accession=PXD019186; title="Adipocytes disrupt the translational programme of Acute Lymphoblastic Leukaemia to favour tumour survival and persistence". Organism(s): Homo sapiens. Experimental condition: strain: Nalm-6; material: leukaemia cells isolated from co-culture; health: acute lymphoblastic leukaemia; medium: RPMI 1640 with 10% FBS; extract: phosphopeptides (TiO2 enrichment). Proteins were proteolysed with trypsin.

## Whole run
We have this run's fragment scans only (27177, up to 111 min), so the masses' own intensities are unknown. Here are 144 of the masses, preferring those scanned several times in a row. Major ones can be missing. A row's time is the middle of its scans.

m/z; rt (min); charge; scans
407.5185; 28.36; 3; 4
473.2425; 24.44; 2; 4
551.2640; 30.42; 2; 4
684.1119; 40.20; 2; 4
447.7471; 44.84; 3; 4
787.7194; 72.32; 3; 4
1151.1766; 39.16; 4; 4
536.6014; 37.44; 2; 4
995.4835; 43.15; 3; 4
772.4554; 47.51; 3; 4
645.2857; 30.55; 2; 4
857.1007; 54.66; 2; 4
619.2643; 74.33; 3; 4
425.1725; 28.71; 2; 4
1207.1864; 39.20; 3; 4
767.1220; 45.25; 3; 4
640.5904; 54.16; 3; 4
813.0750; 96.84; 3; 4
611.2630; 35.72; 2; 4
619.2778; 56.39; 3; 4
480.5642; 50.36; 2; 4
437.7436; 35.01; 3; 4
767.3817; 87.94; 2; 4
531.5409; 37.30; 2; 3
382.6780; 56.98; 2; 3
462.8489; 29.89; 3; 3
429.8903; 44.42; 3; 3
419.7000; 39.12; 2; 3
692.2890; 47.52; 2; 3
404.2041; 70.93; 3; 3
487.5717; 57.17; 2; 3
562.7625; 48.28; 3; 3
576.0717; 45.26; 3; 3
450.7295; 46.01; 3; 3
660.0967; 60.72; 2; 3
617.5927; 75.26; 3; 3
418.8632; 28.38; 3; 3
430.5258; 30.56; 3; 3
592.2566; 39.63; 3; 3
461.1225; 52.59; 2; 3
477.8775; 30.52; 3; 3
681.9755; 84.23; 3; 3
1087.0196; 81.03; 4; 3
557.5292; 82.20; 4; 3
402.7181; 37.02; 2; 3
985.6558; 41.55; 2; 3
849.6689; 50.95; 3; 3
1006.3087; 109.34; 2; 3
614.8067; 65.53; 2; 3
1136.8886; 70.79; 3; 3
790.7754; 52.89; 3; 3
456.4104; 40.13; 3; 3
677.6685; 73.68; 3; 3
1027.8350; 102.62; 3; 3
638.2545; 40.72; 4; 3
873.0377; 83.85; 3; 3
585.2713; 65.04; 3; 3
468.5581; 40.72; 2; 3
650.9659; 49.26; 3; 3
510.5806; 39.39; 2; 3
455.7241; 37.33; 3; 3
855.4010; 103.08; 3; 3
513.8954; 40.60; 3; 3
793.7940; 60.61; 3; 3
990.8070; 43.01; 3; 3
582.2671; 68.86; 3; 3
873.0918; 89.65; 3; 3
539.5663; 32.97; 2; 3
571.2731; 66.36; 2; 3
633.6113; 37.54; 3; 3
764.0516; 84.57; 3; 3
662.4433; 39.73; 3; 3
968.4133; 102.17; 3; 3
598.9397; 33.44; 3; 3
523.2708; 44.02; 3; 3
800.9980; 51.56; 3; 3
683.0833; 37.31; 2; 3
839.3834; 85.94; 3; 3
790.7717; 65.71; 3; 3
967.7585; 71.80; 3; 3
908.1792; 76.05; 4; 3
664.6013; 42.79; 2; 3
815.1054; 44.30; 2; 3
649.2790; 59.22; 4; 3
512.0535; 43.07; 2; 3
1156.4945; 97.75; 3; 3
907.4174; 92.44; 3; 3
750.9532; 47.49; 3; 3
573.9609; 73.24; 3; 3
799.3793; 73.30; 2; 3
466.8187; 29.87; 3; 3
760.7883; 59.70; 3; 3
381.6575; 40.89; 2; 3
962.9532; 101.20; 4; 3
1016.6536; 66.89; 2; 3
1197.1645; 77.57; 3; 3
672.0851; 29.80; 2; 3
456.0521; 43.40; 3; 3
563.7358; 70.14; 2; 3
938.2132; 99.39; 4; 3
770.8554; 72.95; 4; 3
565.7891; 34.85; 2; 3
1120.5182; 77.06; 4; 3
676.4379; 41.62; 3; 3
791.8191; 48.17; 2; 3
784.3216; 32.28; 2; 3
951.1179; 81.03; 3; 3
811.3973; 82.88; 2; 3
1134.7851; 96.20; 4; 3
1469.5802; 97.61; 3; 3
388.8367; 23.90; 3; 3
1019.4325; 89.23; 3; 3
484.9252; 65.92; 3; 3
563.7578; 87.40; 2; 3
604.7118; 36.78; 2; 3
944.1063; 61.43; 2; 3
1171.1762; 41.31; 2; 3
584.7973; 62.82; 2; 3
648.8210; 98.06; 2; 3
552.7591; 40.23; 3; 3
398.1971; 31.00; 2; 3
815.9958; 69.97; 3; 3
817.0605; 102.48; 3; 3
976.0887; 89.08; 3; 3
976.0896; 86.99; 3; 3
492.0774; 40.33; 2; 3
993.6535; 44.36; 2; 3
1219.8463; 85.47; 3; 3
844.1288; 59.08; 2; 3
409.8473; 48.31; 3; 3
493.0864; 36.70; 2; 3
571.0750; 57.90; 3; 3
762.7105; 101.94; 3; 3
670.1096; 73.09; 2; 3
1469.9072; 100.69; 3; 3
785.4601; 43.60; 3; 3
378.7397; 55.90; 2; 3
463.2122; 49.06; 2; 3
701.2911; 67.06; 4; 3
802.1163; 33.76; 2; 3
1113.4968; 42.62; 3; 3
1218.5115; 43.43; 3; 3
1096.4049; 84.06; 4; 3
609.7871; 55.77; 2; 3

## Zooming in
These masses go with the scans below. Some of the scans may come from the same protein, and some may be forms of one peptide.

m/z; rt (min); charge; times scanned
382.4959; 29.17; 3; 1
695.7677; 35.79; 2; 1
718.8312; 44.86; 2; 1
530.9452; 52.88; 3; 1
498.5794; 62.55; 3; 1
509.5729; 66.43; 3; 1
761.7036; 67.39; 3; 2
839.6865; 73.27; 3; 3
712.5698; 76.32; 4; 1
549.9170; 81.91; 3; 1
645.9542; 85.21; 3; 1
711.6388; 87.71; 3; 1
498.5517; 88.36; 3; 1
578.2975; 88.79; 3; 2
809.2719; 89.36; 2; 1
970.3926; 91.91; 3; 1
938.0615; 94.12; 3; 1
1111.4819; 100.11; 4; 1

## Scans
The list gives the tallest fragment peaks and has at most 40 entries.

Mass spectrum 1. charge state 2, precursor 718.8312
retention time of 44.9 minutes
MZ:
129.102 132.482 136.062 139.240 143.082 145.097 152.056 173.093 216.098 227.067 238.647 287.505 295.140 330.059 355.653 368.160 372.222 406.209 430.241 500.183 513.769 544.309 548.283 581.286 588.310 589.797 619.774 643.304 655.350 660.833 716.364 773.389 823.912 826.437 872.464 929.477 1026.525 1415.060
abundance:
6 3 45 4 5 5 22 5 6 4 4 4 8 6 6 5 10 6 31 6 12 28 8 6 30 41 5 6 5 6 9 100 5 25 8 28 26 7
Identified fragments:
m/z 430.24: y4
m/z 588.31: y6 +SA
m/z 716.36: y7 +Q
m/z 773.39: y8 +G
m/z 872.46: y9 +V
m/z 929.48: y10 +G
m/z 1026.53: y11 +P
m/z 513.77: y11^2+
m/z 143.08: b2 +AA
m/z 548.28: y12-98^2+
m/z 145.10: int AT-28
m/z 173.09: int AT
m/z 216.10: int QS
Likeliest peptide: AATS(+79.97)PGVGQSAPGTR (confidence 95%)

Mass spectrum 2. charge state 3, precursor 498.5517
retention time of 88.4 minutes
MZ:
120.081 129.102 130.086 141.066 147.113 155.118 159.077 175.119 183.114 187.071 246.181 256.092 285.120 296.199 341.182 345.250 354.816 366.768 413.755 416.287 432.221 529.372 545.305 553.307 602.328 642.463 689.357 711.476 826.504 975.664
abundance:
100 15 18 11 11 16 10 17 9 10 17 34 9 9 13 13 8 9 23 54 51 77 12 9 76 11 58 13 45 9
Identified fragments:
m/z 175.12: y1 +R
m/z 432.22: y3 +QE
m/z 545.31: y4 +L
m/z 602.33: y5 +G
m/z 689.36: y6 +S
m/z 285.12: b3-98
m/z 120.08: imm. F
Likeliest peptide: S(+79.97)QSFAGFSGLQER (confidence 75%); or SQS(+79.97)FAGFSGLQER (confidence 20%)
Same sequence; the site is what is uncertain.

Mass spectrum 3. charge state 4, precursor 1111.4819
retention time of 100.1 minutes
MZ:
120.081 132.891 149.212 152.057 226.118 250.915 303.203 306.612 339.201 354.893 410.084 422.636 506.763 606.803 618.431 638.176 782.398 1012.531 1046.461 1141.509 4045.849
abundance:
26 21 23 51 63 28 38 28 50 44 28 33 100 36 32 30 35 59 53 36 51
Identified fragments:
m/z 303.20: y3 +GVK
m/z 1012.53: y10
m/z 506.76: y10^2+
m/z 606.80: y12^2+ +AE
m/z 1046.46: y20^2+
m/z 782.40: b7
m/z 226.12: int PQ
m/z 339.20: int PQI
m/z 120.08: imm. F
Likeliest peptide: LSNPQIEWQNS(+79.97)TIDSEDGEQFDNMTDGVAEPM(+15.99)HGSLAGVK (confidence 20%); or LSNPQIEWQNSTIDS(+79.97)EDGEQFDNMTDGVAEPM(+15.99)HGSLAGVK (confidence 20%); or LSNPQIEWQNST(+79.97)IDSEDGEQFDNMTDGVAEPM(+15.99)HGSLAGVK (confidence 10%); or something else (confidence 50%)
Same sequence; the site is what is uncertain.

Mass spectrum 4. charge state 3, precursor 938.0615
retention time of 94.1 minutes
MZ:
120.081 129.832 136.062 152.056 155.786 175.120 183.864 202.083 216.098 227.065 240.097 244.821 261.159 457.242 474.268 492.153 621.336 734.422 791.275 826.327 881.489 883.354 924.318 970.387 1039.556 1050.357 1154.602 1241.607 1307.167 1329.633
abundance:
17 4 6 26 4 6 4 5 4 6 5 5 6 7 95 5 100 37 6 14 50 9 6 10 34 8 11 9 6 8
Identified fragments:
m/z 175.12: y1 +R
m/z 474.27: y4 +PTT
m/z 621.34: y5 +F
m/z 734.42: y6 +I
m/z 881.49: y7 +F
m/z 1039.56: y9 +GT
m/z 1154.60: y10 +D
m/z 1241.61: y11 +S
m/z 492.15: b4
m/z 924.32: b8
m/z 457.24: y4-17
m/z 791.28: b7-18
m/z 826.33: b8-98
m/z 883.35: b9-98
m/z 970.39: b10-98
m/z 1050.36: b10-18
m/z 202.08: int NS
m/z 216.10: int TN
m/z 261.16: int FI
m/z 120.08: imm. F
Likeliest peptide: (-17.03)-QGS(+79.97)RESTDGSTNSNSSDGTFIFPTTR (confidence 40%); or (-17.03)-QGSRES(+79.97)TDGSTNSNSSDGTFIFPTTR (confidence 30%); or (-17.03)-QGSREST(+79.97)DGSTNSNSSDGTFIFPTTR (confidence 10%); or something else (confidence 20%)
Same sequence; the site is what is uncertain.

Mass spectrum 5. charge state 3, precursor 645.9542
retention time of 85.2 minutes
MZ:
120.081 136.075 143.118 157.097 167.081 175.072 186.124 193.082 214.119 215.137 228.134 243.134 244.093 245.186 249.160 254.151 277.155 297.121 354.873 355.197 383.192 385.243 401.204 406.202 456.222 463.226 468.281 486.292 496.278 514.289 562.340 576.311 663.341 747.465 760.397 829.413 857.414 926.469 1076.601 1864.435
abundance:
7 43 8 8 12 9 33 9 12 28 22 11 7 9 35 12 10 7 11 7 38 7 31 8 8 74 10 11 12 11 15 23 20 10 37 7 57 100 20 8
Identified fragments:
m/z 406.20: y4
m/z 463.23: y5 +G
m/z 576.31: y6 +I
m/z 663.34: y7 +S
m/z 760.40: y8 +P
m/z 277.16: b2 +IY
m/z 829.41: y9-98
m/z 926.47: y10-98
m/z 249.16: a2
m/z 175.07: int SS
m/z 228.13: int IGG
m/z 355.20: int PSIG
m/z 120.08: imm. F
m/z 136.08: imm. Y
Likeliest peptide: IYSFTDNAPS(+79.97)PSIGGSSR (confidence 90%)

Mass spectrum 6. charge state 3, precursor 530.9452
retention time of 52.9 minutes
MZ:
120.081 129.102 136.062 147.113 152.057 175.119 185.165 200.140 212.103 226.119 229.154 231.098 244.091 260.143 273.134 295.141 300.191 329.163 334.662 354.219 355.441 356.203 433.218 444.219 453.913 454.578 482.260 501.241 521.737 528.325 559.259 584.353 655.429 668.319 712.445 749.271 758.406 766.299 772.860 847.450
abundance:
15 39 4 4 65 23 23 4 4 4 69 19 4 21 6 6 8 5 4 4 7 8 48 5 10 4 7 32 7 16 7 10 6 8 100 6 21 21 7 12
Identified fragments:
m/z 147.11: y1 +K
m/z 655.43: y6
m/z 712.45: y7 +G
m/z 260.14: b2 +KM
m/z 766.30: b6
m/z 129.10: y1-18
m/z 329.16: b3-98
m/z 668.32: b6-98
m/z 749.27: b6-17
m/z 334.66: b6-98^2+
m/z 356.20: int GAAR
Likeliest peptide: KMS(+79.97)PQNIGAARPIK (confidence 90%)

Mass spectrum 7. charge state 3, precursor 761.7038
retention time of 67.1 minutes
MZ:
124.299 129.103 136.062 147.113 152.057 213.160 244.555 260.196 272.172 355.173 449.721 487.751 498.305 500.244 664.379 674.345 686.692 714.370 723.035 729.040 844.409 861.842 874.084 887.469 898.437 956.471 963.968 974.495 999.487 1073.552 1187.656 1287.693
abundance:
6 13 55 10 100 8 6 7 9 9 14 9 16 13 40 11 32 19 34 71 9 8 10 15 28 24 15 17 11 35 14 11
Identified fragments:
m/z 147.11: y1 +K
m/z 260.20: y2 +L
m/z 498.31: b4
m/z 887.47: b9
m/z 974.50: b10 +S
m/z 487.75: b10^2+
m/z 1073.55: b11 +V
m/z 1287.69: b13 +LT
m/z 129.10: y1-18
m/z 674.35: y7-98
m/z 898.44: y9-98
m/z 449.72: y9-98^2+
m/z 999.49: y10-98
m/z 500.24: y10-98^2+
m/z 844.41: y18-98^2+
m/z 956.47: b10-18
m/z 729.04: prec-98^3+
m/z 213.16: int VL
Likeliest peptide: RLIDSSGSASVLTHSS(+79.97)SGNSLK (confidence 25%); or RLIDSSGSASVLTHSSS(+79.97)GNSLK (confidence 25%); or RLIDSSGSASVLTHSSSGNS(+79.97)LK (confidence 20%); or RLIDSSGSASVLTHS(+79.97)SSGNSLK (confidence 15%)
Same sequence; the site is what is uncertain.

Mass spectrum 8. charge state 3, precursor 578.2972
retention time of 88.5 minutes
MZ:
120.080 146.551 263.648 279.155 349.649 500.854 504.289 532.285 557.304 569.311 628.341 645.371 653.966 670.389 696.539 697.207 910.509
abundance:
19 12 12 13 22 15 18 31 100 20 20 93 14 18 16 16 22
Identified fragments:
m/z 557.30: y5
m/z 279.16: y5^2+
m/z 628.34: y6 +A
m/z 532.29: b4
m/z 645.37: b5 +I
m/z 910.51: b8-98
m/z 504.29: b9-98^2+
m/z 120.08: imm. F
Likeliest peptide: RIDFIPVS(+79.97)PAPSPTR (confidence 90%)

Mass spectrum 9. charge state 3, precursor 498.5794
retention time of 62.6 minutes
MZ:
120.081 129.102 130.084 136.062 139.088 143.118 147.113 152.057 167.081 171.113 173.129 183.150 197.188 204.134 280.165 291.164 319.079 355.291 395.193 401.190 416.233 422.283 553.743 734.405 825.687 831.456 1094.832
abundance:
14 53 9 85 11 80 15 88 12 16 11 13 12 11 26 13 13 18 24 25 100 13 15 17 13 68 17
Identified fragments:
m/z 147.11: y1 +K
m/z 204.13: y2 +G
m/z 291.16: y3 +S
m/z 734.41: y7
m/z 831.46: y8 +P
m/z 416.23: y8^2+
m/z 171.11: b2 +AV
m/z 129.10: y1-18
m/z 130.08: y1-17
m/z 143.12: a2
Likeliest peptide: AVS(+79.97)PLDPSKEVSGK (confidence 90%)

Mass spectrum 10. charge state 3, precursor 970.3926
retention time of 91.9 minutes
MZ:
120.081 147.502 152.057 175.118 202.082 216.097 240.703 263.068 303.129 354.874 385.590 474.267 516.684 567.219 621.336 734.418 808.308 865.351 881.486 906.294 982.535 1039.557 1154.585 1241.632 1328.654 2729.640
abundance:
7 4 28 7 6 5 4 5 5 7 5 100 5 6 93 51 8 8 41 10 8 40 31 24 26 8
Identified fragments:
m/z 175.12: y1 +R
m/z 474.27: y4 +PTT
m/z 621.34: y5 +F
m/z 734.42: y6 +I
m/z 881.49: y7 +F
m/z 982.54: y8 +T
m/z 1039.56: y9 +G
m/z 1154.59: y10 +D
m/z 1328.65: y12 +SS
m/z 202.08: int NS
m/z 216.10: int TN
m/z 303.13: int STN
m/z 120.08: imm. F
Likeliest peptide: QGS(+79.97)RES(+79.97)TDGSTNSNSSDGTFIFPTTR (confidence 10%); or QGS(+79.97)RESTDGS(+79.97)TNSNSSDGTFIFPTTR (confidence 10%); or QGSRES(+79.97)TDGS(+79.97)TNSNSSDGTFIFPTTR (confidence 5%); or QGS(+79.97)RESTDGSTNS(+79.97)NSSDGTFIFPTTR (confidence 5%); or something else (confidence 70%)
Same sequence; the site is what is uncertain.

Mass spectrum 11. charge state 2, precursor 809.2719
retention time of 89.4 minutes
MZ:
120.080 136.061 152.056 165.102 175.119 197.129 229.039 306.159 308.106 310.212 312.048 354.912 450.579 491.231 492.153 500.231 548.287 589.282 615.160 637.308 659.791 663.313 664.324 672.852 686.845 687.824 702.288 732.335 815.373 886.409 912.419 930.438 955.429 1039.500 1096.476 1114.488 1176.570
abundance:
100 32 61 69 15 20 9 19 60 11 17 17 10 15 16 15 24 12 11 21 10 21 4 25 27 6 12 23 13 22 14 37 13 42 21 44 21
Identified fragments:
m/z 175.12: y1 +R
m/z 306.16: y2 +M
m/z 548.29: y4 +LE
m/z 663.31: y5 +D
m/z 308.11: b2 +FC(+57.02)
m/z 732.34: y6-98
m/z 930.44: y8-98
m/z 492.15: b4-98
m/z 120.08: imm. F
Likeliest peptide: FC(+57.02)DS(+79.97)PTS(+79.97)DLEMR (confidence 95%); or FC(+57.02)DS(+79.97)PT(+79.97)SDLEMR (confidence 5%)
Same sequence; the site is what is uncertain.

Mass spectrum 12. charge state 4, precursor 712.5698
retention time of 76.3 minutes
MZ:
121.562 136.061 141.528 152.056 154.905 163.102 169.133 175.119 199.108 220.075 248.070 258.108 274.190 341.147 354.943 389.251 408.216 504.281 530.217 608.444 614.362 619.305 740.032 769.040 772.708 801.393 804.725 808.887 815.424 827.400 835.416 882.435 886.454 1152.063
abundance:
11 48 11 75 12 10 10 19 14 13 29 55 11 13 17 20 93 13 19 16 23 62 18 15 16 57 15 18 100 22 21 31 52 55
Identified fragments:
m/z 175.12: y1 +R
m/z 389.25: y3 +LT
m/z 504.28: y4 +D
m/z 619.31: y5 +D
m/z 815.42: y7 +PV
m/z 408.22: y7^2+
m/z 248.07: b2 +SC(+57.02)
m/z 882.44: y16-98^2+
m/z 220.08: a2
m/z 199.11: int TP
m/z 341.15: int PDQ
Likeliest peptide: SC(+57.02)TPSPDQISHRAS(+79.97)LEDAPVDDLTR (confidence 35%); or SC(+57.02)TPSPDQIS(+79.97)HRASLEDAPVDDLTR (confidence 20%); or SC(+57.02)TPS(+79.97)PDQISHRASLEDAPVDDLTR (confidence 20%); or SC(+57.02)T(+79.97)PSPDQISHRASLEDAPVDDLTR (confidence 15%)
Same sequence; the site is what is uncertain.

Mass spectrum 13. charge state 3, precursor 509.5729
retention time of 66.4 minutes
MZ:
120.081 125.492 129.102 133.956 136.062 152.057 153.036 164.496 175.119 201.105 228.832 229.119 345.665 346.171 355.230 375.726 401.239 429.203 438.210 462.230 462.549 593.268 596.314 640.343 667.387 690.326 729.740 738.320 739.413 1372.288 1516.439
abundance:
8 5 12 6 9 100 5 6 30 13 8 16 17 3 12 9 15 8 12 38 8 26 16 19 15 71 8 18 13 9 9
Identified fragments:
m/z 175.12: y1 +R
m/z 462.23: y4 +ATD
m/z 593.27: y5 +M
m/z 690.33: y6 +P
m/z 345.67: y6^2+
m/z 738.32: b6
m/z 640.34: b6-98
m/z 739.41: b7-98
m/z 229.12: int EV
Likeliest peptide: RLTS(+79.97)AEVPMATDR (confidence 55%); or RLT(+79.97)SAEVPMATDR (confidence 35%)
Same sequence; the site is what is uncertain.

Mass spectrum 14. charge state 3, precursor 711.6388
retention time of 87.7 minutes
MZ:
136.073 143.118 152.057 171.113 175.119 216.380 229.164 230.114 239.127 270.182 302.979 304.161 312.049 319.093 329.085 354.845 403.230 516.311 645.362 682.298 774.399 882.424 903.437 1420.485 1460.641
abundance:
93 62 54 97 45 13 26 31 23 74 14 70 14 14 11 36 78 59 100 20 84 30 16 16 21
Identified fragments:
m/z 175.12: y1 +R
m/z 304.16: y2 +E
m/z 403.23: y3 +V
m/z 516.31: y4 +L
m/z 645.36: y5 +E
m/z 774.40: y6 +E
m/z 903.44: y7 +E
m/z 171.11: b2 +GL
m/z 270.18: b3 +V
m/z 1460.64: y13-98
m/z 143.12: a2
m/z 136.07: imm. Y
Likeliest peptide: GLVAAYS(+79.97)GDSDNEEELVER (confidence 45%); or GLVAAYSGDS(+79.97)DNEEELVER (confidence 45%); or GLVAAY(+79.97)SGDSDNEEELVER (confidence 5%)
Same sequence; the site is what is uncertain.

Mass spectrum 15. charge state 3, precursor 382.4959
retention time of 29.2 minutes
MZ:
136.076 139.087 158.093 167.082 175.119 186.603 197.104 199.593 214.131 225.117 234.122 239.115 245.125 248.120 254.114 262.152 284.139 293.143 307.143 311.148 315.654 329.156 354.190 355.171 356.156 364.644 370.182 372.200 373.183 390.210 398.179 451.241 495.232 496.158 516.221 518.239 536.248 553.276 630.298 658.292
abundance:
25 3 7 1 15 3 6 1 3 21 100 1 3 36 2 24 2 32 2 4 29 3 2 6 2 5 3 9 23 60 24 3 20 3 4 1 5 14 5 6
Identified fragments:
m/z 175.12: y1 +R
m/z 262.15: y2 +S
m/z 390.21: y3 +Q
m/z 553.28: y4 +Y
m/z 214.13: b2 +GR
m/z 329.16: b3 +D
m/z 496.16: b4 +S(+79.97)
m/z 158.09: y1-17
m/z 245.13: y2-17
m/z 372.20: y3-18
m/z 373.18: y3-17
m/z 186.60: y3-18^2+
m/z 536.25: y4-17
m/z 197.10: b2-17
m/z 311.15: b3-18
m/z 398.18: b4-98
m/z 199.59: b4-98^2+
m/z 495.23: b5-98
m/z 248.12: b5-98^2+
m/z 658.29: b6-98
m/z 136.08: imm. Y
Likeliest peptide: GRDS(+79.97)PYQSR (confidence 99%)

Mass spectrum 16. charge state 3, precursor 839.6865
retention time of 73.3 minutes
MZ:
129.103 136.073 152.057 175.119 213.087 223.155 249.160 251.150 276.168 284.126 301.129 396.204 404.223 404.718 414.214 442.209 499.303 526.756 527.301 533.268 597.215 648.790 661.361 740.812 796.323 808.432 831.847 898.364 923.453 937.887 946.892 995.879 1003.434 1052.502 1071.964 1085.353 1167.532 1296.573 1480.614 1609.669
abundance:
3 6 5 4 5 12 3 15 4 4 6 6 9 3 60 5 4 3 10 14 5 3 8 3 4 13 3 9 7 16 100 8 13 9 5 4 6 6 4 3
Identified fragments:
m/z 175.12: y1 +R
m/z 276.17: y2 +T
m/z 404.22: y3 +Q
m/z 533.27: y4 +E
m/z 661.36: y5 +K
m/z 808.43: y6 +F
m/z 404.72: y6^2+
m/z 923.45: y7 +D
m/z 1052.50: y8 +E
m/z 526.76: y8^2+
m/z 1167.53: y9 +D
m/z 1296.57: y10 +E
m/z 648.79: y10^2+
m/z 995.88: y16^2+
m/z 414.21: b3 +IYH
m/z 527.30: b4 +L
m/z 1480.61: y12-98
m/z 740.81: y12-98^2+
m/z 1609.67: y13-98
m/z 898.36: y15-98^2+
m/z 946.89: y16-98^2+
m/z 1003.43: y17-98^2+
m/z 1071.96: y18-98^2+
m/z 396.20: b3-18
m/z 249.16: a2
m/z 499.30: a4
m/z 213.09: int PD
m/z 223.16: int HL-28
m/z 251.15: int HL
m/z 284.13: int PDA
m/z 301.13: int YH
Likeliest peptide: IYHLPDAES(+79.97)DEDEDFKEQTR (confidence 99%)

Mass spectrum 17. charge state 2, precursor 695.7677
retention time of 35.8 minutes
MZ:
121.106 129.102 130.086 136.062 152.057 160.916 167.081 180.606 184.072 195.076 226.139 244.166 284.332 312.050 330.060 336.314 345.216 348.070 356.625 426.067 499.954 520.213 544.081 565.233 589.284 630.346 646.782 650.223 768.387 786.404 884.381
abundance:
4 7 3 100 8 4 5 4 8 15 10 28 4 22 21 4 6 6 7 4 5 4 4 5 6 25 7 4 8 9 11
Identified fragments:
m/z 244.17: y2 +PK
m/z 345.22: y3 +T
m/z 630.35: y6 +PTS
m/z 884.38: y8 +SS(+79.97)
m/z 129.10: y1-18
m/z 130.09: y1-17
m/z 786.40: y8-98
m/z 184.07: b2-98
m/z 646.78: prec-98^2+
Likeliest peptide: NS(+79.97)PQSS(+79.97)PTSTPK (confidence 70%); or NS(+79.97)PQS(+79.97)SPTSTPK (confidence 20%)
Same sequence; the site is what is uncertain.

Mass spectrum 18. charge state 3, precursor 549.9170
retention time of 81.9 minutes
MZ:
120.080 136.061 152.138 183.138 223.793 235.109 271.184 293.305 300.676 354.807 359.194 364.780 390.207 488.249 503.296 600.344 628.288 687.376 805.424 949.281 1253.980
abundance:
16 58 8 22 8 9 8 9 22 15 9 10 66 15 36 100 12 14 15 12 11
Identified fragments:
m/z 390.21: y3 +SQR
m/z 503.30: y4 +I
m/z 600.34: y5 +P
m/z 300.68: y5^2+
m/z 687.38: y6 +S
m/z 235.11: b2 +SF
m/z 488.25: b5-18
m/z 359.19: int SLAS
m/z 120.08: imm. F
Likeliest peptide: SFSLASS(+79.97)SNSPISQR (confidence 25%); or SFSLASSS(+79.97)NSPISQR (confidence 25%); or SFS(+79.97)LASSSNSPISQR (confidence 20%); or SFSLAS(+79.97)SSNSPISQR (confidence 10%); or something else (confidence 20%)
Same sequence; the site is what is uncertain.

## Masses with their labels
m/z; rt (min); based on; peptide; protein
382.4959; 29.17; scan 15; GRDS(+79.97)PYQSR; SRSF9
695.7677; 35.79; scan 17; NS(+79.97)PQSS(+79.97)PTSTPK (site uncertain); IVNS1ABP
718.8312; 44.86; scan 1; AATS(+79.97)PGVGQSAPGTR; JADE1
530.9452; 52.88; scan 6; KMS(+79.97)PQNIGAARPIK; ARID5B
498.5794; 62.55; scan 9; AVS(+79.97)PLDPSKEVSGK; ARID5B
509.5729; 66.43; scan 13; RLTS(+79.97)AEVPMATDR (site uncertain); RIPOR2
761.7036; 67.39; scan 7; RLIDSSGSASVLTHSS(+79.97)SGNSLK (site uncertain); OSBPL9
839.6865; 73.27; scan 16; IYHLPDAES(+79.97)DEDEDFKEQTR; SEPTIN2
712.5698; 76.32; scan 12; SC(+57.02)TPSPDQISHRAS(+79.97)LEDAPVDDLTR (site uncertain); ZC3HAV1
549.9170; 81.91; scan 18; SFSLASS(+79.97)SNSPISQR (site uncertain); OSBPL11
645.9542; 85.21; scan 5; IYSFTDNAPS(+79.97)PSIGGSSR; ZNF609
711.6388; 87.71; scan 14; GLVAAYS(+79.97)GDSDNEEELVER (site uncertain); RBM5
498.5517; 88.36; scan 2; S(+79.97)QSFAGFSGLQER (site uncertain); RIPOR2
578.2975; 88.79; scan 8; RIDFIPVS(+79.97)PAPSPTR; PABIR1
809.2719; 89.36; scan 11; FC(+57.02)DS(+79.97)PTS(+79.97)DLEMR (site uncertain); ZNF609
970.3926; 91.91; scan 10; QGS(+79.97)RES(+79.97)TDGSTNSNSSDGTFIFPTTR (only a guess); RIMS3, if the peptide is right
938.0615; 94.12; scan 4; (-17.03)-QGS(+79.97)RESTDGSTNSNSSDGTFIFPTTR (site uncertain); RIMS3
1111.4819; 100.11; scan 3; LSNPQIEWQNS(+79.97)TIDSEDGEQFDNMTDGVAEPM(+15.99)HGSLAGVK (only a guess); ADNP, if the peptide is right

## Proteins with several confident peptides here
- Scans 2 and 13: 2 peptides of Rho family-interacting cell polarization regulator 2 (RIPOR2, Q9Y4F9). These scans cover residues 19-31 and 570-582 of its 1068 residues.
- Scans 5 and 11: 2 peptides of Zinc finger protein 609 (ZNF609, O15014). These scans cover residues 355-366 and 795-812 of its 1411 residues.
- Scans 6 and 9: 2 peptides of AT-rich interactive domain-containing protein 5B (ARID5B, Q14865). These scans cover residues 1000-1013 and 1030-1043 of its 1188 residues.